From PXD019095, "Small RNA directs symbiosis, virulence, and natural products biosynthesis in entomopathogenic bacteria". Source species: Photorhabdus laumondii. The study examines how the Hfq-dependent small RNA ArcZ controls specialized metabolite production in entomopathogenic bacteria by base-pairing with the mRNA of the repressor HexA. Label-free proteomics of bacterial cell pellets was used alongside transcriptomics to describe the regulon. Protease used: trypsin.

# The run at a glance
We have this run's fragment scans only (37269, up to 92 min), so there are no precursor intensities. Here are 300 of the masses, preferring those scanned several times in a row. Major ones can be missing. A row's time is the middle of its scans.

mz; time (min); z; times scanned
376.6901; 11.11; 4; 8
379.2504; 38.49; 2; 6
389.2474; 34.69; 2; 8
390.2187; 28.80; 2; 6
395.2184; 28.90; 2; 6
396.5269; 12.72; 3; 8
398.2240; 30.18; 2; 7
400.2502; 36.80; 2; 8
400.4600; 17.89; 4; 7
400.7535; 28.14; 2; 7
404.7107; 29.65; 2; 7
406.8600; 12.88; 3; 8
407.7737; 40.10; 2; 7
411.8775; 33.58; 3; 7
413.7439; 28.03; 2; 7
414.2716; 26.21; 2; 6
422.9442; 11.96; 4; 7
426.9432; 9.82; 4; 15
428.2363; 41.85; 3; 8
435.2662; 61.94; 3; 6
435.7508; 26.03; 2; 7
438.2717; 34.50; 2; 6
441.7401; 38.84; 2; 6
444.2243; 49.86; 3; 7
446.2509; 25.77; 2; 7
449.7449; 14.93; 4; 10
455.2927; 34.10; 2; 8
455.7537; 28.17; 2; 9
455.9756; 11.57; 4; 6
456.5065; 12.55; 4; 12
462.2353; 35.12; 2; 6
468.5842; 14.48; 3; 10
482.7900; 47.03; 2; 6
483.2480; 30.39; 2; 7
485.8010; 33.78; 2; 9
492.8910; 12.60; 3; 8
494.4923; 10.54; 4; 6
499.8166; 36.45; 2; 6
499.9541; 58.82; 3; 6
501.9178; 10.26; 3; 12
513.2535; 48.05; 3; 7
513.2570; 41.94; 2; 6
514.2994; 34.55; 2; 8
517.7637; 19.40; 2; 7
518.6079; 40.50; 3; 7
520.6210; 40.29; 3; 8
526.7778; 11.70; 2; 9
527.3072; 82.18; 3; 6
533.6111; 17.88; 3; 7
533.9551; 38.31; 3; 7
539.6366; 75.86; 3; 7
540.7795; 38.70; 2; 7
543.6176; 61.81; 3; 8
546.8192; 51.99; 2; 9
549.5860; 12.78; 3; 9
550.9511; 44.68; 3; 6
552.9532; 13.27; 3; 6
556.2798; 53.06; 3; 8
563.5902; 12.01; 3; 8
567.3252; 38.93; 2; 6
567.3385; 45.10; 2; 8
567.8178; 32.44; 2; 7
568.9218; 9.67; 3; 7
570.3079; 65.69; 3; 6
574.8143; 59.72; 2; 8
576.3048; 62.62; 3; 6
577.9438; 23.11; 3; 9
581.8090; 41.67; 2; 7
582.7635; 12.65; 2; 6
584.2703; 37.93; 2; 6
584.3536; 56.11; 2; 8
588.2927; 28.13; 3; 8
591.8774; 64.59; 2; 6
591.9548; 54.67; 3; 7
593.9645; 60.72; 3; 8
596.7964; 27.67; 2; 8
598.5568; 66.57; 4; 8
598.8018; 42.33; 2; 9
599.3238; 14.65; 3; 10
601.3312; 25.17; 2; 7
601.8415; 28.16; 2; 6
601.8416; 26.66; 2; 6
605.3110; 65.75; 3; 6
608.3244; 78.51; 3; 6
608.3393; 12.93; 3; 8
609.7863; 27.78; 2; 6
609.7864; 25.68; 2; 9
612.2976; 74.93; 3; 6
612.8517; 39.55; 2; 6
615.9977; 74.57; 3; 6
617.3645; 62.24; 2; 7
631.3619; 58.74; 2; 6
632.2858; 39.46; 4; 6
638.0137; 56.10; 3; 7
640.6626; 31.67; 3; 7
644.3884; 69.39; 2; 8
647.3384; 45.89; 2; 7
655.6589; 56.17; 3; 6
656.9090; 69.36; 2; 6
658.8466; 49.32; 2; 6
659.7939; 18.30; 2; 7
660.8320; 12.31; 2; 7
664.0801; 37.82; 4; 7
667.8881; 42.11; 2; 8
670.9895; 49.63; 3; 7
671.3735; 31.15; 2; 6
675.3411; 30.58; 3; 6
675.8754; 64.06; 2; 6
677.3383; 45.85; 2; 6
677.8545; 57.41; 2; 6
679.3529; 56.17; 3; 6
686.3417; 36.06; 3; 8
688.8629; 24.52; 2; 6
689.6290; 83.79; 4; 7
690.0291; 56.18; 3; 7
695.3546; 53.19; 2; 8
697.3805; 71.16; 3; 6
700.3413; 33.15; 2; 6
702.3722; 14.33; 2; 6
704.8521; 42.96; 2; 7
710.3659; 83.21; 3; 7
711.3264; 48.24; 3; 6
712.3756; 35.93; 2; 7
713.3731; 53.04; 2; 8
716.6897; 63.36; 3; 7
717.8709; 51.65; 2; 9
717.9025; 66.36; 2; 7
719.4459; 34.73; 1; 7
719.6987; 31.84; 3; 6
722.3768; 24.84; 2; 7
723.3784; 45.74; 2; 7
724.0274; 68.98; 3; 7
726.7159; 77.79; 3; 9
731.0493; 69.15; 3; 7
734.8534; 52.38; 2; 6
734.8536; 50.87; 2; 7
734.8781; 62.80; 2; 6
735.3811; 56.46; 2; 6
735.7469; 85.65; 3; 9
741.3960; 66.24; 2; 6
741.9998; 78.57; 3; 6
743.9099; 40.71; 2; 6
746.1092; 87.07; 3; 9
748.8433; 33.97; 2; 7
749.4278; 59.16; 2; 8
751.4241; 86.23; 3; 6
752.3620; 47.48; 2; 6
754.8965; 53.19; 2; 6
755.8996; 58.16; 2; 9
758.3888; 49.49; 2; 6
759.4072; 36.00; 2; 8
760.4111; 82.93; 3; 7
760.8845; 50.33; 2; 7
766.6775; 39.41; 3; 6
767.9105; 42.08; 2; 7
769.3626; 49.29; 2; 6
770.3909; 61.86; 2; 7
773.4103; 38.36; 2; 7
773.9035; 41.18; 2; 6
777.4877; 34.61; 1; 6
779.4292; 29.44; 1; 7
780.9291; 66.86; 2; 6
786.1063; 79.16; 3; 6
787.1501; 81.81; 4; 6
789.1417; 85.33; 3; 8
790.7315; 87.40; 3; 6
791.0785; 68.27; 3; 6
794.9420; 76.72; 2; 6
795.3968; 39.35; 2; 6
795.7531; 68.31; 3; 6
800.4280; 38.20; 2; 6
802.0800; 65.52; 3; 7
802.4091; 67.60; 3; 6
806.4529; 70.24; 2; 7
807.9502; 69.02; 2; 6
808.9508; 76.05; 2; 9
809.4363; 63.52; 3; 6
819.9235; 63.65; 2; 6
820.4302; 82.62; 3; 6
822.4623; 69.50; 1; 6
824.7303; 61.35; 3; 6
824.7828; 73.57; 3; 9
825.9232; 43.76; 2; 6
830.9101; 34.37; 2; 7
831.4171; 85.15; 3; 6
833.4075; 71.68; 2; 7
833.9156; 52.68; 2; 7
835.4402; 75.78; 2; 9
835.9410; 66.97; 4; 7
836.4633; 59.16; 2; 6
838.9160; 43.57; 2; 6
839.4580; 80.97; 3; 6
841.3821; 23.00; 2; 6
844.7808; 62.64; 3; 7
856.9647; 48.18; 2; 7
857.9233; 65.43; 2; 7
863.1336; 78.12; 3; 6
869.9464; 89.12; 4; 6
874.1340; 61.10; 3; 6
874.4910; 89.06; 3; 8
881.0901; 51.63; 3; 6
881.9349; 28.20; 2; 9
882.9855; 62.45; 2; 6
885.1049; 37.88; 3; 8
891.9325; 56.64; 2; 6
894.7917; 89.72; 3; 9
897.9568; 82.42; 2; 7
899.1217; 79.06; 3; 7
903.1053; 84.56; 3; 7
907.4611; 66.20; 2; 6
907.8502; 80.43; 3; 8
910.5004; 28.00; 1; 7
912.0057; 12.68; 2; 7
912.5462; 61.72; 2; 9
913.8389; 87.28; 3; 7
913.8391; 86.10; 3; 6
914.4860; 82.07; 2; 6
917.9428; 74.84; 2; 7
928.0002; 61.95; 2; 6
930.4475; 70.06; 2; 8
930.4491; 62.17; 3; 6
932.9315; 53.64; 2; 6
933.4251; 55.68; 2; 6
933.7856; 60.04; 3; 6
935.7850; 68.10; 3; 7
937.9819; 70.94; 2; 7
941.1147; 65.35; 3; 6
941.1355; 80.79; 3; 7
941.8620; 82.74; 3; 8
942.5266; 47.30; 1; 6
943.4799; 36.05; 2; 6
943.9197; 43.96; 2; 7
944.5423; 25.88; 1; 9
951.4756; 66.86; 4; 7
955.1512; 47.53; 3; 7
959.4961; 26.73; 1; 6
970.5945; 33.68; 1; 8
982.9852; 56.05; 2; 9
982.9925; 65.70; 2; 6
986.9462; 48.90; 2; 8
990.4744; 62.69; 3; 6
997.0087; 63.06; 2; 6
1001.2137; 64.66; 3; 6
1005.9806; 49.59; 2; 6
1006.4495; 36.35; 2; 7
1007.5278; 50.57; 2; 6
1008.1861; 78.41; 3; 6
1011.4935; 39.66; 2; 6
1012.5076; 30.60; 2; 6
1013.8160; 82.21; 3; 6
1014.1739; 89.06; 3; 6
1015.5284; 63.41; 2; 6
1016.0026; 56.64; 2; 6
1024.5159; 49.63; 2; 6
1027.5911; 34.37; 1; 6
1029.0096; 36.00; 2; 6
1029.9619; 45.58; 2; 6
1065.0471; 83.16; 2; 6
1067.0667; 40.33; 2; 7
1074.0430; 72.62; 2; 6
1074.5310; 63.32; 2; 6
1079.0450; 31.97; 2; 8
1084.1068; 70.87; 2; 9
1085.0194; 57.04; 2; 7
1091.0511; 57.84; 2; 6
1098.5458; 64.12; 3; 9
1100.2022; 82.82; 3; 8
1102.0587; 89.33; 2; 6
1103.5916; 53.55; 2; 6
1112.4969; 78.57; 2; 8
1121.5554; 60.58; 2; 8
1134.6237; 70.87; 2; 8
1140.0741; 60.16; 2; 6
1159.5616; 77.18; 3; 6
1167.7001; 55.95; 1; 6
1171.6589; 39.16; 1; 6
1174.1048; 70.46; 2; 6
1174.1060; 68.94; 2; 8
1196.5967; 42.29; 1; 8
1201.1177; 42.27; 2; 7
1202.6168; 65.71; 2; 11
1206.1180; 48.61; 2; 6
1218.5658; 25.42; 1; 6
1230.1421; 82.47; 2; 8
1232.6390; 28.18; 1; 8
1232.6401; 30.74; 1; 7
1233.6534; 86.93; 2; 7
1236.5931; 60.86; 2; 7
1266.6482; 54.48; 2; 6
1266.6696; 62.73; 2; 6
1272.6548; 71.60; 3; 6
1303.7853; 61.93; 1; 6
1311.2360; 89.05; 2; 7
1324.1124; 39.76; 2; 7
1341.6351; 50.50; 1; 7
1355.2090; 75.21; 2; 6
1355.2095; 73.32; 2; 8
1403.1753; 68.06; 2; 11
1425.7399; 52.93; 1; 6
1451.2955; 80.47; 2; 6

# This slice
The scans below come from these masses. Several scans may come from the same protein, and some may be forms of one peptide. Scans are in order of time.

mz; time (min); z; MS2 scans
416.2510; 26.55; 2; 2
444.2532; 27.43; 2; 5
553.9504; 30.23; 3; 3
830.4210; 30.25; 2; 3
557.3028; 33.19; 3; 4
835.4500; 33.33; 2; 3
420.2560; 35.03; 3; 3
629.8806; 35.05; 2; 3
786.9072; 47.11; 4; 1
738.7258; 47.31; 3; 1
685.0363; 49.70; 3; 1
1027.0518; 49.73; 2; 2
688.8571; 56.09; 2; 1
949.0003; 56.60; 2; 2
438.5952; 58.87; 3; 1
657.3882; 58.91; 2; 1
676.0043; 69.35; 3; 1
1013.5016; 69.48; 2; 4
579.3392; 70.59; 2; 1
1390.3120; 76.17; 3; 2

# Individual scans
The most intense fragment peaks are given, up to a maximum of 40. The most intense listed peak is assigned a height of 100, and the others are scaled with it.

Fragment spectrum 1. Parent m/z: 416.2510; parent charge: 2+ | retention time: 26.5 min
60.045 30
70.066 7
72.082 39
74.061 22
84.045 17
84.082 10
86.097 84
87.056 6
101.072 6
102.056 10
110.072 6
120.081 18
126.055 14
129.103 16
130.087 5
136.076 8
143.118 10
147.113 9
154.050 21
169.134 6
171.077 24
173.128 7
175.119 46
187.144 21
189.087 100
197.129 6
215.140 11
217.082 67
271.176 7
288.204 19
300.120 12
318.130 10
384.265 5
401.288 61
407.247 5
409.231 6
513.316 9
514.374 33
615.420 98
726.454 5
Identified fragments:
ion	m/z
y1 +R	175.12
y2 +L	288.20
y3 +I	401.29
y4 +I	514.37
y5 +T	615.42
b2 +SE	217.08
b3 +T	318.13
y2-NH3	271.18
y3-NH3	384.27
y6-H2O	726.45
b3-H2O	300.12
a1	60.05
a2	189.09
precursor-H2O^2	407.25
TI-CO internal	187.14
TI-H2O internal	197.13
TI internal	215.14
immonium T	74.06
immonium E-H2O	84.05
immonium L/I	86.10
immonium E	102.06
First choice: SETIILR 99%

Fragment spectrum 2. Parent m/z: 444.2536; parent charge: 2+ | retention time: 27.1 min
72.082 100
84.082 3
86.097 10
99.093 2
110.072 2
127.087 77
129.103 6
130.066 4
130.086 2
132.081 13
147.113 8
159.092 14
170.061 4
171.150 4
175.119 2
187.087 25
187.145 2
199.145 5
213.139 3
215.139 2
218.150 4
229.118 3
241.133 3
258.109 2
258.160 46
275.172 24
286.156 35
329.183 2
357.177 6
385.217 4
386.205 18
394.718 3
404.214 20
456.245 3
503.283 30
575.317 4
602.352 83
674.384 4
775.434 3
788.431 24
Identified fragments:
ion	m/z
y1 +K	147.11
y2 +A	218.15
y3 +G	275.17
y4 +E	404.21
y5 +V	503.28
y6 +V	602.35
y7 +W	788.43
y7^2	394.72
b2 +VW	286.16
y1-H2O	129.10
y1-NH3	130.09
y4-H2O	386.21
a2	258.16
VV-CO internal	171.15
VV internal	199.15
VE internal	229.12
EGA internal	258.11
VEGA internal	357.18
WVV internal	385.22
immonium V	72.08
immonium K-NH3	84.08
immonium W	159.09
First choice: VWVVEGAK 99%

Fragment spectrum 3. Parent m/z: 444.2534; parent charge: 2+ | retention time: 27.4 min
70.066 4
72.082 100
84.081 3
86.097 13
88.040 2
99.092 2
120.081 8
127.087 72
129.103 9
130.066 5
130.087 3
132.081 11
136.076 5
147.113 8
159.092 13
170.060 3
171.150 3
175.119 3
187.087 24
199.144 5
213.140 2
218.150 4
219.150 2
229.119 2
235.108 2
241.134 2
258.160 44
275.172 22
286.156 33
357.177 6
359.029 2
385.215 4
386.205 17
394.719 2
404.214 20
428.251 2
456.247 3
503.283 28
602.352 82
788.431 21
Same precursor as scan 2 and at about the same time. Recurring here: that scan's y1, y2, y3, y4, y5, y6, y7 and y7^2.
Identified fragments:
ion	m/z
y1 +K	147.11
y2 +A	218.15
y3 +G	275.17
y4 +E	404.21
y5 +V	503.28
y6 +V	602.35
y7 +W	788.43
y7^2	394.72
b2 +VW	286.16
y1-H2O	129.10
y1-NH3	130.09
y4-H2O	386.21
a2	258.16
VV-CO internal	171.15
VV internal	199.14
VE internal	229.12
VEGA internal	357.18
VVEG internal	385.22
immonium V	72.08
immonium K-NH3	84.08
immonium W	159.09
First choice: VWVVEGAK 99%

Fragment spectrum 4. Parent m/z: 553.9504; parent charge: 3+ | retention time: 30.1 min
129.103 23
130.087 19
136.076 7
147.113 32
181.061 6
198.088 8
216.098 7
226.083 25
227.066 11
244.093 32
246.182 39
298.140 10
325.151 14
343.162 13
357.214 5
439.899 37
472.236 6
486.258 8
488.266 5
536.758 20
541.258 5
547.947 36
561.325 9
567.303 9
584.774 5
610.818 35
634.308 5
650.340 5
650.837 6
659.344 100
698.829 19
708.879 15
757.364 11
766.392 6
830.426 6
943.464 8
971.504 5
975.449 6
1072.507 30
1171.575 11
Identified fragments:
ion	m/z
y1 +K	147.11
y2 +V	246.18
y5 +SVE	561.33
y10^2	567.30
y11^2 +S	610.82
y12^2 +P	659.34
y12^3	439.90
y13^2 +V	708.88
y14^2 +D	766.39
b2 +QD	244.09
b3 +V	343.16
b14^2	757.36
y1-H2O	129.10
y1-NH3	130.09
y3-H2O	357.21
y12-H2O^2	650.34
y12-NH3^2	650.84
b2-H2O	226.08
b2-NH3	227.07
b3-H2O	325.15
b10-H2O^2	541.26
b11-H2O^2	584.77
b12-H2O^2	634.31
b13-H2O^2	698.83
a2	216.10
precursor-H2O^3	547.95
precursor^2	830.43
PSFR internal	488.27
First choice: QDVPSFRPGDSVEVK 99%

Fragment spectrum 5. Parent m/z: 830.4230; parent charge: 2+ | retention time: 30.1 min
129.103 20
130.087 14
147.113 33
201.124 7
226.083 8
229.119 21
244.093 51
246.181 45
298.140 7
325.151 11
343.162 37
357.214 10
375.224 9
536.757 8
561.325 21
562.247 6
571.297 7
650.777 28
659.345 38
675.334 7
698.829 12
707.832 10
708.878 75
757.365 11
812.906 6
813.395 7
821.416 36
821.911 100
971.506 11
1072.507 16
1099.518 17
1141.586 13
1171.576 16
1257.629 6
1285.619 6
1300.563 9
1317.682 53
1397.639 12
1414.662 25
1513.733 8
Same neutral mass as scan 4, at another charge and at about the same time. Shared peaks include scan 4's b2, b3, b14^2, y1, y2, y5, y12^2 and y13^2.
Identified fragments:
ion	m/z
y1 +K	147.11
y2 +V	246.18
y3 +E	375.22
y5 +SV	561.33
y12	1317.68
y12^2	659.35
y13^2 +V	708.88
b2 +QD	244.09
b3 +V	343.16
b10	1099.52
b12 +SV	1285.62
b13 +E	1414.66
b13^2	707.83
b14 +V	1513.73
b14^2	757.37
y1-H2O	129.10
y1-NH3	130.09
y3-H2O	357.21
b2-H2O	226.08
b3-H2O	325.15
b7-NH3	813.40
b13-NH3	1397.64
b13-H2O^2	698.83
a12	1257.63
precursor-H2O^2	821.42
precursor-NH3^2	821.91
VE-CO internal	201.12
VE internal	229.12
First choice: QDVPSFRPGDSVEVK 90%

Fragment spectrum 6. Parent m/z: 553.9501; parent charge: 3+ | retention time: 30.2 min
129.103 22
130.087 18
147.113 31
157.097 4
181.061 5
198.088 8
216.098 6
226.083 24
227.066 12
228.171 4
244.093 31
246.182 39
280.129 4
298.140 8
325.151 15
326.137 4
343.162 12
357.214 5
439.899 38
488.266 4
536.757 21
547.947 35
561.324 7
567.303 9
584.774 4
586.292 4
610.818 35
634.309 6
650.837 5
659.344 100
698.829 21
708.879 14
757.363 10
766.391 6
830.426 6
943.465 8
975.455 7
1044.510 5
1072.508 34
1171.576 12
Same precursor as scan 4 and at about the same time. The peaks in common include that scan's y2, y5, y10^2, y11^2, y12^2, y12^3, y13^2 and y14^2.
Identified fragments:
ion	m/z
y1 +K	147.11
y2 +V	246.18
y5 +SVE	561.32
y10^2	567.30
y11^2 +S	610.82
y12^2 +P	659.34
y12^3	439.90
y13^2 +V	708.88
y14^2 +D	766.39
b2 +QD	244.09
b3 +V	343.16
b14^2	757.36
y1-H2O	129.10
y1-NH3	130.09
y2-H2O	228.17
y3-H2O	357.21
y12-NH3^2	650.84
b2-H2O	226.08
b2-NH3	227.07
b3-H2O	325.15
b3-NH3	326.14
b11-H2O^2	584.77
b12-H2O^2	634.31
b13-H2O^2	698.83
a2	216.10
precursor-H2O^3	547.95
precursor^2	830.43
PSFR internal	488.27
First choice: QDVPSFRPGDSVEVK 99%

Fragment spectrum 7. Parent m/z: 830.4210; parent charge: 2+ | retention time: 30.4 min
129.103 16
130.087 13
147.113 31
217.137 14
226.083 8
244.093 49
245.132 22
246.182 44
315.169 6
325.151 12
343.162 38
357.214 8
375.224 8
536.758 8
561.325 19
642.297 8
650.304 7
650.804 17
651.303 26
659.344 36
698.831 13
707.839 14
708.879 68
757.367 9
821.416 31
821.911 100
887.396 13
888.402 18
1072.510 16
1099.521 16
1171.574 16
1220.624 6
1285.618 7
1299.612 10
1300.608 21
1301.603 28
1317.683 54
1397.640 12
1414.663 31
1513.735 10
The same neutral mass as scan 6, in a different charge state and at about the same time. Shared peaks include that scan's b2, b3, b14^2, y1, y2, y5, y12^2 and y13^2.
Identified fragments:
ion	m/z
y1 +K	147.11
y2 +V	246.18
y3 +E	375.22
y5 +SV	561.33
y11	1220.62
y12 +P	1317.68
y12^2	659.34
y13^2 +V	708.88
b2 +QD	244.09
b3 +V	343.16
b10	1099.52
b12 +SV	1285.62
b13 +E	1414.66
b13^2	707.84
b14 +V	1513.74
b14^2	757.37
y1-H2O	129.10
y1-NH3	130.09
y3-H2O	357.21
b2-H2O	226.08
b3-H2O	325.15
b13-NH3	1397.64
b13-H2O^2	698.83
a3	315.17
precursor-H2O^2	821.42
precursor-NH3^2	821.91
First choice: QDVPSFRPGDSVEVK 99%

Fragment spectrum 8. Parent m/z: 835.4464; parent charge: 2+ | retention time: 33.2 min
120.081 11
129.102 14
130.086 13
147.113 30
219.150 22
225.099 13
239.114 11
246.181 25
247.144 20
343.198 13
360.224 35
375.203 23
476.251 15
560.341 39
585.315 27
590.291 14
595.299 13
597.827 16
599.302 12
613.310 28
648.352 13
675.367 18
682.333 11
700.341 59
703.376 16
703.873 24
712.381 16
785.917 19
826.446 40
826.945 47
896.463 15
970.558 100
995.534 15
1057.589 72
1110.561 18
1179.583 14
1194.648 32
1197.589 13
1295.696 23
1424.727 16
Identified fragments:
ion	m/z
y1 +K	147.11
y2 +V	246.18
y3 +N	360.22
y5 +SI	560.34
y6 +D	675.37
y9 +PVV	970.56
y10 +S	1057.59
y11 +H	1194.65
y11^2	597.83
y12 +T	1295.70
y12^2	648.35
y13^2 +Q	712.38
y14^2 +F	785.92
b2 +VF	247.14
b3 +Q	375.20
b4 +T	476.25
b5 +H	613.31
b6 +S	700.34
b8 +PV	896.46
b9 +V	995.53
b10 +D	1110.56
b11 +S	1197.59
b11^2	599.30
b13 +IN	1424.73
y1-H2O	129.10
y1-NH3	130.09
y3-NH3	343.20
y13-H2O^2	703.38
b5-H2O	595.30
b6-H2O	682.33
b11-H2O	1179.58
b11-H2O^2	590.29
a2	219.15
a5	585.32
precursor-H2O^2	826.45
HS internal	225.10
TH internal	239.11
immonium F	120.08
y13-H2O^2 13C	703.87
precursor-H2O^2 13C	826.95
First choice: VFQTHSPVVDSINVK 99%

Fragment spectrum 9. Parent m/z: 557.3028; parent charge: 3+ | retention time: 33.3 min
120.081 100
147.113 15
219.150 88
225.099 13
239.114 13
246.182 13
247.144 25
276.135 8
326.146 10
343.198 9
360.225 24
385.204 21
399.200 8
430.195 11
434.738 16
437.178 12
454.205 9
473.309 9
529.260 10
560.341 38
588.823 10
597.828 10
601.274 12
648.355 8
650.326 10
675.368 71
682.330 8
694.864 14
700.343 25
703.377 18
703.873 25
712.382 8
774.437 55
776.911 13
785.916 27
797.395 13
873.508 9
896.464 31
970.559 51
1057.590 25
The same neutral mass as scan 8, at another charge and at about the same time. Recurring here: that scan's y5, y6, y9, y10, y11^2, y12^2, y13^2 and y14^2.
Identified fragments:
ion	m/z
y1 +K	147.11
y2 +V	246.18
y3 +N	360.23
y4 +I	473.31
y5 +S	560.34
y6 +D	675.37
y7 +V	774.44
y8 +V	873.51
y9 +P	970.56
y10 +S	1057.59
y11^2 +H	597.83
y12^2 +T	648.36
y13^2 +Q	712.38
y14^2 +F	785.92
b2 +VF	247.14
b6	700.34
b7 +P	797.40
b7^2	399.20
b8 +V	896.46
y3-NH3	343.20
y11-H2O^2	588.82
y13-H2O^2	703.38
y14-H2O^2	776.91
b6-H2O	682.33
a2	219.15
HS internal	225.10
TH internal	239.11
FQ internal	276.14
THS internal	326.15
DSIN internal	430.20
QTHS internal	454.21
immonium F	120.08
y13-H2O^2 13C	703.87
First choice: VFQTHSPVVDSINVK 99%

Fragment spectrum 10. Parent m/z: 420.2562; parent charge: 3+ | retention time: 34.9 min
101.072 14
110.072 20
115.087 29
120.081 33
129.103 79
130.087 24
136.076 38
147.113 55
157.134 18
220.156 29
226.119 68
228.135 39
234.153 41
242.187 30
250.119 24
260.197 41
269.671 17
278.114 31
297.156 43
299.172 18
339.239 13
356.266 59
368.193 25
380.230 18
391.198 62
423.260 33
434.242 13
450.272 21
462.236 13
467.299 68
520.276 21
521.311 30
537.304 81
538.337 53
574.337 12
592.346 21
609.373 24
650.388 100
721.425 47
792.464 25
Identified fragments:
ion	m/z
y1 +K	147.11
y2 +I	260.20
y3 +Y	423.26
y4 +N	537.30
y5 +L	650.39
y6 +A	721.43
y7 +A	792.46
b2 +KL	242.19
b3 +P	339.24
b4 +Q	467.30
b4^2	234.15
b5 +A	538.34
b5^2	269.67
b6 +A	609.37
y1-H2O	129.10
y1-NH3	130.09
y4-NH3	520.28
b4-NH3	450.27
b5-NH3	521.31
b6-NH3	592.35
PQ internal	226.12
LN internal	228.14
NY-CO internal	250.12
NY internal	278.11
PQA internal	297.16
ALN internal	299.17
PQAA internal	368.19
LNY internal	391.20
ALNY internal	462.24
immonium Q	101.07
immonium Y	136.08
First choice: KLPQAALNYIK 99%

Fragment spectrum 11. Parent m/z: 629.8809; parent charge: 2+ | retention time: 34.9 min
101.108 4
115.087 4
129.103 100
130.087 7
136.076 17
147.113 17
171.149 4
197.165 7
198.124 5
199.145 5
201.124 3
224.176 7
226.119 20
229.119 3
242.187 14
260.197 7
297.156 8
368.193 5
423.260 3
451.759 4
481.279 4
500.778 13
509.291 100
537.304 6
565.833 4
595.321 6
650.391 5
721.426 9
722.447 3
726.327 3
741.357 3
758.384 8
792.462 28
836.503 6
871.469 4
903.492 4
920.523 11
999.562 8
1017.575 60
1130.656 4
The same neutral mass as scan 10, at another charge and at about the same time. Recurring here: that scan's b2, y1, y2, y3, y4, y5, y6 and y7.
Identified fragments:
ion	m/z
y1 +K	147.11
y2 +I	260.20
y3 +Y	423.26
y4 +N	537.30
y5 +L	650.39
y6 +A	721.43
y7 +A	792.46
y8 +Q	920.52
y9 +P	1017.58
y9^2	509.29
y10 +L	1130.66
y10^2	565.83
b2 +KL	242.19
b8	836.50
b9 +Y	999.56
y1-H2O	129.10
y1-NH3	130.09
y8-NH3	903.49
y9-NH3^2	500.78
b2-H2O	224.18
a1	101.11
PQ-CO internal	198.12
PQ internal	226.12
PQA internal	297.16
PQAA internal	368.19
PQAAL internal	481.28
PQAALN internal	595.32
immonium Y	136.08
First choice: KLPQAALNYIK 99%

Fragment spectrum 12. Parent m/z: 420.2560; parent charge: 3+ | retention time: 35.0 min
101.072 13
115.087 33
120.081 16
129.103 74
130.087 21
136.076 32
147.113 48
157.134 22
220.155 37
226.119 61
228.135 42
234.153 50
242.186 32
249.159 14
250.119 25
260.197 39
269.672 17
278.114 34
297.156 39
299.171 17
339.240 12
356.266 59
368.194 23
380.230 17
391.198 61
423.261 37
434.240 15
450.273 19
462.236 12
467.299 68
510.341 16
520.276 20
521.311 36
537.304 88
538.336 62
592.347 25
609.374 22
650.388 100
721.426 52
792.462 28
The same precursor as scan 10 and at about the same time. Shared peaks include that scan's b6, y1, y2, y3, y4, y5, y6 and y7.
Identified fragments:
ion	m/z
y1 +K	147.11
y2 +I	260.20
y3 +Y	423.26
y4 +N	537.30
y5 +L	650.39
y6 +A	721.43
y7 +A	792.46
b2 +KL	242.19
b3 +P	339.24
b4 +Q	467.30
b4^2	234.15
b5 +A	538.34
b5^2	269.67
b6 +A	609.37
y1-H2O	129.10
y1-NH3	130.09
y4-NH3	520.28
b4-NH3	450.27
b5-NH3	521.31
b6-NH3	592.35
a5	510.34
PQ internal	226.12
LN internal	228.14
NY-CO internal	250.12
NY internal	278.11
PQA internal	297.16
ALN internal	299.17
PQAA internal	368.19
LNY internal	391.20
ALNY internal	462.24
immonium Q	101.07
immonium Y	136.08
First choice: KLPQAALNYIK 99%

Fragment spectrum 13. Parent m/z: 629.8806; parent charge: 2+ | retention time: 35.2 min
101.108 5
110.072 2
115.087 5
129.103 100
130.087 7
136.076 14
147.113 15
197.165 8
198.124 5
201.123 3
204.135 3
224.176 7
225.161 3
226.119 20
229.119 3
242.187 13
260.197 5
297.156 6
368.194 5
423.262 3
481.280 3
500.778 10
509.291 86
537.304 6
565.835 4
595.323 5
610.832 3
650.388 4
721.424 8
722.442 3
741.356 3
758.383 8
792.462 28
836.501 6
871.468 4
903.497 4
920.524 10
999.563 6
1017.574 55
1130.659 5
The same neutral mass as scan 10, in a different charge state and at about the same time. The peaks in common include scan 10's b2, y1, y2, y3, y4, y5, y6 and y7.
Identified fragments:
ion	m/z
y1 +K	147.11
y2 +I	260.20
y3 +Y	423.26
y4 +N	537.30
y5 +L	650.39
y6 +A	721.42
y7 +A	792.46
y8 +Q	920.52
y9 +P	1017.57
y9^2	509.29
y10 +L	1130.66
y10^2	565.84
b2 +KL	242.19
b8	836.50
b9 +Y	999.56
y1-H2O	129.10
y1-NH3	130.09
y8-NH3	903.50
y9-NH3^2	500.78
b2-H2O	224.18
b2-NH3	225.16
a1	101.11
PQ-CO internal	198.12
PQ internal	226.12
PQA internal	297.16
PQAA internal	368.19
PQAAL internal	481.28
PQAALN internal	595.32
immonium Y	136.08
First choice: KLPQAALNYIK 99%

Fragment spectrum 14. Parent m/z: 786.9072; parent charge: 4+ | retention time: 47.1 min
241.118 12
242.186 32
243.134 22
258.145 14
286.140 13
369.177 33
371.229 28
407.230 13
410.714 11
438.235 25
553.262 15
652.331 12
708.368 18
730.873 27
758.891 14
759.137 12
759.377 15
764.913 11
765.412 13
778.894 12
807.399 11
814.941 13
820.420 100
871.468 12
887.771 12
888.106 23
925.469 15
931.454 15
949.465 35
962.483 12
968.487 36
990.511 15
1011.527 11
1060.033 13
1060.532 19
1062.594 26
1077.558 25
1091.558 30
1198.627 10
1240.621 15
Identified fragments:
ion	m/z
y3 +YQK	438.24
y4 +D	553.26
y5 +V	652.33
y7 +PA	820.42
y7^2	410.71
y8 +E	949.47
y9 +K	1077.56
y10 +Y	1240.62
y17^2	1060.03
y21^3	887.77
y22^3 +I	925.47
y23^3 +E	968.49
b2 +LK	242.19
b3 +E	371.23
b11^2	708.37
b12^2 +L	764.91
b14^2 +VN	871.47
y2-NH3	258.15
y8-H2O	931.45
y9-NH3	1060.53
EI internal	243.13
AVD internal	286.14
b12^2 13C	765.41
y21^3 13C	888.11
First choice: LKEIIEYHNFQLVNYYKEPAVDYQK 99%

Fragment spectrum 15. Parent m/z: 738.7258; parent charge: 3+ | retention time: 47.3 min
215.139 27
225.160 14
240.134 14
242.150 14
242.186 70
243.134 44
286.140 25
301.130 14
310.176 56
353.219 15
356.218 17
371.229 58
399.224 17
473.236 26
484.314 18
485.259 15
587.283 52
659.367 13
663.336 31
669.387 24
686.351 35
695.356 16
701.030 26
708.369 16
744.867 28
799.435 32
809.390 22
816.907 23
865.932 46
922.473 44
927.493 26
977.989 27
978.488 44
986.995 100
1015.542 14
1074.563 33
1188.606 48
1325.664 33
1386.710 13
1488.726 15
Relative to scan 14, the neutral mass is about 930.44 Da lighter. Shared peaks include scan 14's b2, b3 and b11^2. Shifted by that mass: scan 14's y10 to 310.18 (y2 here).
Identified fragments:
ion	m/z
y2 +YK	310.18
y3 +Y	473.24
y4 +N	587.28
y5 +V	686.35
y6 +L	799.44
y7 +Q	927.49
y8 +F	1074.56
y9 +N	1188.61
y10 +H	1325.66
y10^2	663.34
y11 +Y	1488.73
y11^2	744.87
y12^2 +E	809.39
y13^2 +I	865.93
y14^2 +I	922.47
y15^2 +E	987.00
y16^3 +K	701.03
b2 +LK	242.19
b3 +E	371.23
b4 +I	484.31
b11^2	708.37
y15-H2O^2	977.99
y15-NH3^2	978.49
b2-NH3	225.16
b3-H2O	353.22
EI-CO internal	215.14
QL internal	242.15
EI internal	243.13
YH internal	301.13
EII internal	356.22
EIIE internal	485.26
First choice: LKEIIEYHNFQLVNYYK 99%

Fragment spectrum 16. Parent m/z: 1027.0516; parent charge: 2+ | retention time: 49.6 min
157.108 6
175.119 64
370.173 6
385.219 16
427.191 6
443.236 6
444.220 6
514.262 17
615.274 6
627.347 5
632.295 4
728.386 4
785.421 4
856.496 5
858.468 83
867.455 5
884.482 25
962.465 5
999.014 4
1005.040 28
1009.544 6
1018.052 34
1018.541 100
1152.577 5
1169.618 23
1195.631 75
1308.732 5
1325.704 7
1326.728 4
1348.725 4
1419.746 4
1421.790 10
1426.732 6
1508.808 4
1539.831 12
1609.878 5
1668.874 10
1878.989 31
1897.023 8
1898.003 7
Identified fragments:
ion	m/z
y1 +R	175.12
y4 +GPD	444.22
y6 +ST	632.30
y8 +II	858.47
y11 +PVD	1169.62
y13 +GV	1325.70
y14 +T	1426.73
y15 +L	1539.83
y16 +E	1668.87
y18 +VE	1897.02
b3 +RVE	385.22
b4 +E	514.26
b5 +L	627.35
b6 +T	728.39
b7 +G	785.42
b8 +V	884.48
b11 +PVD	1195.63
b12 +I	1308.73
b13 +I	1421.79
b14 +S	1508.81
b15 +T	1609.88
b18 +GPD	1878.99
y1-H2O	157.11
y3-NH3	370.17
y4-NH3	427.19
y6-NH3	615.27
y11-NH3	1152.58
b8-NH3	867.46
a8	856.50
precursor-H2O^2	1018.05
precursor-NH3^2	1018.54
y13 13C	1326.73
y18 13C	1898.00
First choice: RVEELTGVPVDIISTGPDR 99%

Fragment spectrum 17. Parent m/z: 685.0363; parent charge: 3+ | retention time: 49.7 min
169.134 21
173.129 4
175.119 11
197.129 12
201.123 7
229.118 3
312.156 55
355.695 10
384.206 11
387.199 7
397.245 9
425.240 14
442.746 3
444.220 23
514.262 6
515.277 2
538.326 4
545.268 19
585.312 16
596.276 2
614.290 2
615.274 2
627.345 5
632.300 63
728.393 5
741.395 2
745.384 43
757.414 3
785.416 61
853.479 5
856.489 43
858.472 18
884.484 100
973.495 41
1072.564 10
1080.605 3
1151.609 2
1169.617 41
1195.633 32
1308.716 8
Same neutral mass as scan 16, in a different charge state and at about the same time. Shared peaks include that scan's b8, b11, b12, y1, y4, y6, y8 and y11.
Identified fragments:
ion	m/z
y1 +R	175.12
y3 +PD	387.20
y4 +G	444.22
y5 +T	545.27
y6 +S	632.30
y7 +I	745.38
y8 +I	858.47
y9 +D	973.50
y10 +V	1072.56
y11 +P	1169.62
y11^2	585.31
b4	514.26
b5 +L	627.35
b6 +T	728.39
b7 +G	785.42
b8 +V	884.48
b8^2	442.75
b10 +PV	1080.61
b11 +D	1195.63
b12 +I	1308.72
y6-H2O	614.29
y6-NH3	615.27
y11-H2O	1151.61
b6-H2O^2	355.70
b7-H2O^2	384.21
a7	757.41
a8	856.49
VP-CO internal	169.13
IS-CO internal	173.13
VP internal	197.13
IS internal	201.12
VE internal	229.12
PVD internal	312.16
PVDI internal	425.24
PVDII internal	538.33
First choice: RVEELTGVPVDIISTGPDR 99%

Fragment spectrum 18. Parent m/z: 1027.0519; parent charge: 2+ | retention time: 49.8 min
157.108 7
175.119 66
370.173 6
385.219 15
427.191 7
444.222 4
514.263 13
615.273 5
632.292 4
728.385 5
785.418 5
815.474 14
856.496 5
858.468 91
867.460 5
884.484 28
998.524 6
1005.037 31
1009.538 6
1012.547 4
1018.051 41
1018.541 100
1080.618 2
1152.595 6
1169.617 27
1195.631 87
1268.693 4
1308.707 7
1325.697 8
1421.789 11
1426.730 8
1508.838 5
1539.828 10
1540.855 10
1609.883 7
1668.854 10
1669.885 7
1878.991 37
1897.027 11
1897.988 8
The same precursor as scan 16 and at about the same time. The peaks in common include scan 16's y6, y8, y11, y13, y14, y15, y16 and y18.
Identified fragments:
ion	m/z
y1 +R	175.12
y4 +GPD	444.22
y6 +ST	632.29
y8 +II	858.47
y11 +PVD	1169.62
y12 +V	1268.69
y13 +G	1325.70
y14 +T	1426.73
y15 +L	1539.83
y16 +E	1668.85
y18 +VE	1897.03
b3 +RVE	385.22
b4 +E	514.26
b6 +LT	728.39
b7 +G	785.42
b8 +V	884.48
b10 +PV	1080.62
b11 +D	1195.63
b12 +I	1308.71
b13 +I	1421.79
b14 +S	1508.84
b15 +T	1609.88
b18 +GPD	1878.99
y1-H2O	157.11
y3-NH3	370.17
y4-NH3	427.19
y6-NH3	615.27
y11-NH3	1152.60
b8-NH3	867.46
a8	856.50
precursor-H2O^2	1018.05
precursor-NH3^2	1018.54
y15 13C	1540.86
First choice: RVEELTGVPVDIISTGPDR 99%

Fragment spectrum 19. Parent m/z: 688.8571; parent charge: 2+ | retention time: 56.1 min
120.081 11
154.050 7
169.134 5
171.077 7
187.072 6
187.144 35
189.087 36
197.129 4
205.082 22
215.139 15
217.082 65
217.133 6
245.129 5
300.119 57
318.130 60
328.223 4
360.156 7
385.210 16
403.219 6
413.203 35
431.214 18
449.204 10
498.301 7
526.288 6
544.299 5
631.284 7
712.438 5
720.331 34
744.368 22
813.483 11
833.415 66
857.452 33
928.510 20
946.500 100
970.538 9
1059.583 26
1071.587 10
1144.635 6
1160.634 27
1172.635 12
Compared with scan 1, this peptide measures about 545.21 Da heavier. Recurring here: scan 1's b2 and b3. Shifted by that mass: scan 1's y1 to 720.33 (y6 here), y2 to 833.42 (y7 here), y3 to 946.50 (y8 here), y4 to 1059.58 (y9 here), y5 to 1160.63 (y10 here).
Identified fragments:
ion	m/z
y2 +DA	205.08
y4 +PF	449.20
y6 +RD	720.33
y7 +L	833.42
y8 +I	946.50
y9 +I	1059.58
y10 +T	1160.63
b2 +SE	217.08
b3 +T	318.13
b4 +I	431.21
b5 +I	544.30
b7 +LR	813.48
b8 +D	928.51
b10 +PF	1172.64
y2-H2O	187.07
b3-H2O	300.12
b4-H2O	413.20
b5-H2O	526.29
a2	189.09
a4	403.22
a10	1144.64
TI-CO internal	187.14
TI-H2O internal	197.13
TI internal	215.14
PF-CO internal	217.13
PF internal	245.13
TII internal	328.22
DPF internal	360.16
ILRD internal	498.30
immonium F	120.08
First choice: SETIILRDPFDA 99%

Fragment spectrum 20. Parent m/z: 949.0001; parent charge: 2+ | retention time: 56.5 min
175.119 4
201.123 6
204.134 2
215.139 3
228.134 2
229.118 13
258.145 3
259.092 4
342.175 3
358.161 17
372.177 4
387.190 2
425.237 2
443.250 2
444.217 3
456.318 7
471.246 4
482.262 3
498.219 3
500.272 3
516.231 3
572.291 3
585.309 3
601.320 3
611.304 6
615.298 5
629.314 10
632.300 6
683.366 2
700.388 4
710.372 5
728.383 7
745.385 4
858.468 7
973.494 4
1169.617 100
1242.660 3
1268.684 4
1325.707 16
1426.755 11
Against scan 17, the neutral mass is about 156.10 Da lighter. Shared peaks include that scan's y1, y4, y6, y7, y8, y9, y11 and y11^2. Shifted by that mass: scan 17's b4 to 358.16 (b3 here), b5 to 471.25 (b4 here), b6 to 572.29 (b5 here), b7 to 629.31 (b6 here), b8 to 728.38 (b7 here).
Identified fragments:
ion	m/z
y1 +R	175.12
y4 +GPD	444.22
y6 +ST	632.30
y7 +I	745.39
y8 +I	858.47
y9 +D	973.49
y11 +PV	1169.62
y11^2	585.31
y12 +V	1268.68
y13 +G	1325.71
y14 +T	1426.76
b2 +VE	229.12
b3 +E	358.16
b4 +L	471.25
b5 +T	572.29
b6 +G	629.31
b7 +V	728.38
b6-H2O	611.30
b7-H2O	710.37
a2	201.12
a4	443.25
a6	601.32
a7	700.39
LT internal	215.14
TGV internal	258.15
EE internal	259.09
EEL internal	372.18
PVDI internal	425.24
First choice: VEELTGVPVDIISTGPDR 99%

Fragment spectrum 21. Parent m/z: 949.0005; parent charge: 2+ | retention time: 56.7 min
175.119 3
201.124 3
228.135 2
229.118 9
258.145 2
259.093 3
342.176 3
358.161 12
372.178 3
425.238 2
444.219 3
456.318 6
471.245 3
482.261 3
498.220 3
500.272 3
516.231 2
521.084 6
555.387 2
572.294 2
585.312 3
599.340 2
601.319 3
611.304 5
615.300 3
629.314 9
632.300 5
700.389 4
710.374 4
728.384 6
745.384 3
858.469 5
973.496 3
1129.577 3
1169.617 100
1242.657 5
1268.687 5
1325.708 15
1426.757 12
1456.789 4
Same precursor as scan 20 and at about the same time. Recurring here: scan 20's y7, y8, y9, y11, y11^2, y12, y13 and y14.
Identified fragments:
ion	m/z
y1 +R	175.12
y4 +GPD	444.22
y6 +ST	632.30
y7 +I	745.38
y8 +I	858.47
y9 +D	973.50
y11 +PV	1169.62
y11^2	585.31
y12 +V	1268.69
y13 +G	1325.71
y14 +T	1426.76
b2 +VE	229.12
b3 +E	358.16
b4 +L	471.25
b5 +T	572.29
b6 +G	629.31
b7 +V	728.38
b6-H2O	611.30
b7-H2O	710.37
a2	201.12
a6	601.32
a7	700.39
TGV internal	258.15
EE internal	259.09
EEL internal	372.18
PVDI internal	425.24
First choice: VEELTGVPVDIISTGPDR 99%
Likely also present: LNNVTILEDGSADVPVLK [z=2] - b2 228.14, b3 342.18, y4 456.32, y5 555.39, y11 1129.58, y12 1242.66, y14 1456.79

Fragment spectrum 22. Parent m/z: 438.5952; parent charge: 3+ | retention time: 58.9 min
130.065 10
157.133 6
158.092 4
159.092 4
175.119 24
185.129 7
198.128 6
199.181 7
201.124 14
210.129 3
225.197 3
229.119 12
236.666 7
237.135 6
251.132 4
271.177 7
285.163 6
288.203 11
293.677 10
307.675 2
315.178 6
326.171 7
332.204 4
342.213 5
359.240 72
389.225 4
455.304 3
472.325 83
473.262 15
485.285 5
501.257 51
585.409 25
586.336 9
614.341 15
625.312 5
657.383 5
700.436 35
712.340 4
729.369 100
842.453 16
Identified fragments:
ion	m/z
y1 +R	175.12
y2 +I	288.20
y3 +A	359.24
y4 +I	472.33
y4^2	236.67
y5 +I	585.41
y6 +D	700.44
b3 +RTG	315.18
b3^2	158.09
b4 +W	501.26
b4^2	251.13
b5 +L	614.34
b5^2	307.68
b6 +D	729.37
b7 +I	842.45
y2-NH3	271.18
y3-NH3	342.21
b6-NH3	712.34
a4	473.26
precursor^2	657.38
IA-CO internal	157.13
IA internal	185.13
LD-CO internal	201.12
LD internal	229.12
immonium W	159.09
First choice: RTGWLDIIAIR 99%

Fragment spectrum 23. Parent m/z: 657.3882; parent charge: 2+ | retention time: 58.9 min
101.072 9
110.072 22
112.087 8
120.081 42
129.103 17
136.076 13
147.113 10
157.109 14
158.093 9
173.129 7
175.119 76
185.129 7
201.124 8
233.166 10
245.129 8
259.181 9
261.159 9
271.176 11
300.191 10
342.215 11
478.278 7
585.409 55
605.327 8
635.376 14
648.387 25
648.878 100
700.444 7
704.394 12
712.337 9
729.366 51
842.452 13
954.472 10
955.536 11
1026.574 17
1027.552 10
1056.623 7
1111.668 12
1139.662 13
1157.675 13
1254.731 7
Same neutral mass as scan 22, at another charge and at about the same time. The peaks in common include scan 22's b6, b7, y1, y5 and y6.
Identified fragments:
ion	m/z
y1 +R	175.12
y5	585.41
y6 +D	700.44
y9 +GWL	1056.62
y10 +T	1157.68
b6	729.37
b7 +I	842.45
b8 +I	955.54
b8^2	478.28
b9 +A	1026.57
b10 +I	1139.66
y1-H2O	157.11
y1-NH3	158.09
y2-NH3	271.18
y3-NH3	342.22
b6-NH3	712.34
a10	1111.67
precursor-H2O^2	648.39
precursor-NH3^2	648.88
IA internal	185.13
immonium R-NH3	112.09
First choice: RTGWLDIIAIR 99%

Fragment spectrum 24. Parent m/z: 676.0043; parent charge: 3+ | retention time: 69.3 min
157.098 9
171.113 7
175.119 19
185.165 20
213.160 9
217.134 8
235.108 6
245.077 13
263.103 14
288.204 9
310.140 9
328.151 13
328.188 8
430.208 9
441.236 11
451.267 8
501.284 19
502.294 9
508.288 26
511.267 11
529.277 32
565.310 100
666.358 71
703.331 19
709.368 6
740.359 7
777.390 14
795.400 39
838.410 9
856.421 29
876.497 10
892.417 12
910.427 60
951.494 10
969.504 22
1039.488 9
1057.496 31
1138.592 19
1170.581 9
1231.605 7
Identified fragments:
ion	m/z
y1 +R	175.12
y2 +L	288.20
y3 +Y	451.27
y4 +G	508.29
y5 +G	565.31
y6 +T	666.36
y7 +E	795.40
y8 +D	910.43
y9 +F	1057.50
y10 +L	1170.58
b2 +VG	157.10
b6	529.28
b9 +PTE	856.42
b10 +L	969.50
b12 +FD	1231.61
y7-H2O	777.39
y8-H2O	892.42
y9-H2O	1039.49
y13-H2O^2	740.36
b6-H2O	511.27
b8-H2O	709.37
b9-H2O	838.41
b10-H2O	951.49
a6	501.28
FD-CO internal	235.11
DE internal	245.08
FD internal	263.10
PTE-H2O internal	310.14
PTE internal	328.15
PTEL internal	441.24
PTELFD internal	703.33
a6 13C	502.29
First choice: VGAGPFPTELFDETGGYLR 99%

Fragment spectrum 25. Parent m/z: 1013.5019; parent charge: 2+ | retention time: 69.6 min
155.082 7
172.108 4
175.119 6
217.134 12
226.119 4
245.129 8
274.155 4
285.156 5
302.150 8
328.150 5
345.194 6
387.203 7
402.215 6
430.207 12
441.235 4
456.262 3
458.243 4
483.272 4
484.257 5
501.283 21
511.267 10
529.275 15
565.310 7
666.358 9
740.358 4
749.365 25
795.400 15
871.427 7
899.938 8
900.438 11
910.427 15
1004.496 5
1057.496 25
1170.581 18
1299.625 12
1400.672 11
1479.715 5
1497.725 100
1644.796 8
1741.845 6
Same neutral mass as scan 24, in a different charge state and at about the same time. Shared peaks include scan 24's b6, y1, y5, y6, y7, y8, y9 and y10.
Identified fragments:
ion	m/z
y1 +R	175.12
y5	565.31
y6 +T	666.36
y7 +E	795.40
y8 +D	910.43
y9 +F	1057.50
y10 +L	1170.58
y11 +E	1299.63
y12 +T	1400.67
y13 +P	1497.73
y13^2	749.37
y14 +F	1644.80
y15 +P	1741.85
y15^2	871.43
y16^2 +G	899.94
b4	285.16
b6 +PF	529.28
y13-H2O	1479.72
y13-H2O^2	740.36
b6-H2O	511.27
a6	501.28
precursor-H2O^2	1004.50
GP internal	155.08
PF-CO internal	217.13
AGP internal	226.12
PF internal	245.13
GPF internal	302.15
PTE internal	328.15
PTEL internal	441.24
y16^2 13C	900.44
First choice: VGAGPFPTELFDETGGYLR 99%

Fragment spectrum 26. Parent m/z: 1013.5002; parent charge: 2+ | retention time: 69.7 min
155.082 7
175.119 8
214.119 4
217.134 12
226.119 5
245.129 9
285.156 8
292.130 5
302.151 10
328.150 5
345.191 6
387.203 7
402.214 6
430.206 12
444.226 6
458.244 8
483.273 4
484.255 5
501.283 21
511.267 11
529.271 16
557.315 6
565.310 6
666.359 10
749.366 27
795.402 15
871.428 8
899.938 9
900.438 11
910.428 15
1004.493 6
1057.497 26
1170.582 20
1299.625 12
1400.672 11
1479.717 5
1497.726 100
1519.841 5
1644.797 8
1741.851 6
The same precursor as scan 25 and at about the same time. Shared peaks include scan 25's y11, y12, y13, y13^2, y14, y15, y15^2 and y16^2.
Identified fragments:
ion	m/z
y1 +R	175.12
y5	565.31
y6 +T	666.36
y7 +E	795.40
y8 +D	910.43
y9 +F	1057.50
y10 +L	1170.58
y11 +E	1299.63
y12 +T	1400.67
y13 +P	1497.73
y13^2	749.37
y14 +F	1644.80
y15 +P	1741.85
y15^2	871.43
y16^2 +G	899.94
b4	285.16
y13-H2O	1479.72
b6-H2O	511.27
precursor-H2O^2	1004.49
GP internal	155.08
PF-CO internal	217.13
AGP internal	226.12
PF internal	245.13
GPF internal	302.15
PTE internal	328.15
y16^2 13C	900.44
First choice: VGAGPFPTELFDETGGYLR 99%

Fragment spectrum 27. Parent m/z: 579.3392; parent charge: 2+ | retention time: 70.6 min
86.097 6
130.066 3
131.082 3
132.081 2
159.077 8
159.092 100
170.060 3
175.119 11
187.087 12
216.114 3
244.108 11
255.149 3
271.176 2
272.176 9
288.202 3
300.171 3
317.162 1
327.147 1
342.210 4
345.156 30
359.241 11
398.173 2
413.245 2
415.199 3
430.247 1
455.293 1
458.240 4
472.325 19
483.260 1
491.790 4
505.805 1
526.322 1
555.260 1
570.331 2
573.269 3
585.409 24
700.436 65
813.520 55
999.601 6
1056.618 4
Against scan 23, the neutral mass is about 156.10 Da lighter. The peaks in common include scan 23's y1, y5, y6 and y9. Moved by the same mass: that scan's b6 to 573.27 (b5 here).
Identified fragments:
ion	m/z
y1 +R	175.12
y2 +I	288.20
y3 +A	359.24
y4 +I	472.33
y5 +I	585.41
y6 +D	700.44
y7 +L	813.52
y8 +W	999.60
y9 +G	1056.62
b2 +TG	159.08
b3 +W	345.16
b4 +L	458.24
b5 +D	573.27
y2-NH3	271.18
y3-NH3	342.21
y4-NH3	455.29
y8-NH3^2	491.79
b3-H2O	327.15
b5-H2O	555.26
a2	131.08
a3	317.16
a4	430.25
precursor-H2O^2	570.33
GW-CO internal	216.11
GW internal	244.11
WL-CO internal	272.18
WL internal	300.17
DIIA internal	413.25
WLD internal	415.20
immonium L/I	86.10
immonium W	159.09
First choice: TGWLDIIAIR 99%

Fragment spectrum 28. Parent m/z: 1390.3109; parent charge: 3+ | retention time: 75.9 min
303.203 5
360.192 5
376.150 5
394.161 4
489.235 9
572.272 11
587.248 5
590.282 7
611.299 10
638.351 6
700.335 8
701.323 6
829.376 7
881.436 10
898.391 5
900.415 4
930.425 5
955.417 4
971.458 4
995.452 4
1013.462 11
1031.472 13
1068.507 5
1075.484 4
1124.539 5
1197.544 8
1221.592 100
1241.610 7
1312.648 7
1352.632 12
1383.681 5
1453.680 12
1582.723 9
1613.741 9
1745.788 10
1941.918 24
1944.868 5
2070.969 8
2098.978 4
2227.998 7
Identified fragments:
ion	m/z
y3 +GVK	303.20
y6 +STF	638.35
y8 +NE	881.44
y10 +GW	1124.54
y11 +P	1221.59
y11^2	611.30
y12 +M	1352.63
y13 +T	1453.68
y14 +E	1582.72
y15 +Y	1745.79
y17 +PV	1941.92
y17^2	971.46
b6	587.25
b7 +I	700.34
b8 +E	829.38
b9 +T	930.43
b10 +T	1031.47
b12 +PL	1241.61
b13 +A	1312.65
b14 +A	1383.68
b16 +DD	1613.74
b20	2098.98
b21 +E	2228.00
b10-H2O	1013.46
a20	2070.97
PVY internal	360.19
YET-H2O internal	376.15
YET internal	394.16
EPVY internal	489.24
PVYET internal	590.28
First choice: MPDGSVIETTPLAADDWEGIEPVYETMPGWNESTFGVK 99%

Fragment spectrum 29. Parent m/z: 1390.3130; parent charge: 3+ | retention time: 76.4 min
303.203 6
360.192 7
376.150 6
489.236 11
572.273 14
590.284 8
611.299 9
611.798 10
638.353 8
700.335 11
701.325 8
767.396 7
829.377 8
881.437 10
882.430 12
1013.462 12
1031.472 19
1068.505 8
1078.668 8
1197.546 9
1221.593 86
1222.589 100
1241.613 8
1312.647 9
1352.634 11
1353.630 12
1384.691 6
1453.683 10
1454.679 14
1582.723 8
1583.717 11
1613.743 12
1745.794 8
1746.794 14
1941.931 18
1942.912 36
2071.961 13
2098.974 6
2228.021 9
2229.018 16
The same precursor as scan 28 and at about the same time. Shared peaks include that scan's y6, y8, y11, y11^2, y12, y13, y14 and y15.
Identified fragments:
ion	m/z
y3 +GVK	303.20
y6 +STF	638.35
y7 +E	767.40
y8 +N	881.44
y11 +PGW	1221.59
y11^2	611.30
y12 +M	1352.63
y13 +T	1453.68
y14 +E	1582.72
y15 +Y	1745.79
b7	700.34
b8 +E	829.38
b10 +TT	1031.47
b12 +PL	1241.61
b13 +A	1312.65
b16 +ADD	1613.74
b20	2098.97
b21 +E	2228.02
b10-H2O	1013.46
PVY internal	360.19
EPVY internal	489.24
PVYET internal	590.28
y11^2 13C	611.80
y11 13C	1222.59
y12 13C	1353.63
y13 13C	1454.68
y14 13C	1583.72
y15 13C	1746.79
b21 13C	2229.02
First choice: MPDGSVIETTPLAADDWEGIEPVYETMPGWNESTFGVK 90%

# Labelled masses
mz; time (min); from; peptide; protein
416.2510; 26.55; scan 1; SETIILR; purA2
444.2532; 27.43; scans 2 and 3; VWVVEGAK; rplS
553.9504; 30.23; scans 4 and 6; QDVPSFRPGDSVEVK; rplS
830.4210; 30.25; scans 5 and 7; QDVPSFRPGDSVEVK; rplS
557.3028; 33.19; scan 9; VFQTHSPVVDSINVK; rplS
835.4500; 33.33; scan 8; VFQTHSPVVDSINVK; rplS
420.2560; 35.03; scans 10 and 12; KLPQAALNYIK; purA2
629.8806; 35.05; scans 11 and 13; KLPQAALNYIK; purA2
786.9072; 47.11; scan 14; LKEIIEYHNFQLVNYYKEPAVDYQK; purA2
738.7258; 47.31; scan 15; LKEIIEYHNFQLVNYYK; purA2
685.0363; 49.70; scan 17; RVEELTGVPVDIISTGPDR; purA2
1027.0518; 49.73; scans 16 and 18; RVEELTGVPVDIISTGPDR; purA2
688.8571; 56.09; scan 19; SETIILRDPFDA; purA2
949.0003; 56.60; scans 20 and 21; VEELTGVPVDIISTGPDR; purA2
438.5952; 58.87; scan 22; RTGWLDIIAIR; purA2
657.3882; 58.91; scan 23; RTGWLDIIAIR; purA2
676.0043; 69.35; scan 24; VGAGPFPTELFDETGGYLR; purA2
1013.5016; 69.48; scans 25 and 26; VGAGPFPTELFDETGGYLR; purA2
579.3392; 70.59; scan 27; TGWLDIIAIR; purA2
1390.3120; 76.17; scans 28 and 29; MPDGSVIETTPLAADDWEGIEPVYETMPGWNESTFGVK; purA2

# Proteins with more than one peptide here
- Scans 1, 10, 11, 12, 13, 14, 15, 16, 17, 18, 19, 20, 21, 22, 23, 24, 25, 26, 27, 28 and 29: 11 peptides of Adenylosuccinate synthetase 2 (purA2, Q7MAX9). These scans cover residues 162-186, 274-292, 307-317, 350-387 and 391-432 of its 432 residues.
- Scans 2, 3, 4, 5, 6, 7, 8 and 9: 3 peptides of Large ribosomal subunit protein bL19 (rplS, Q7N798). These scans cover residues 15-37 and 73-87 of its 117 residues.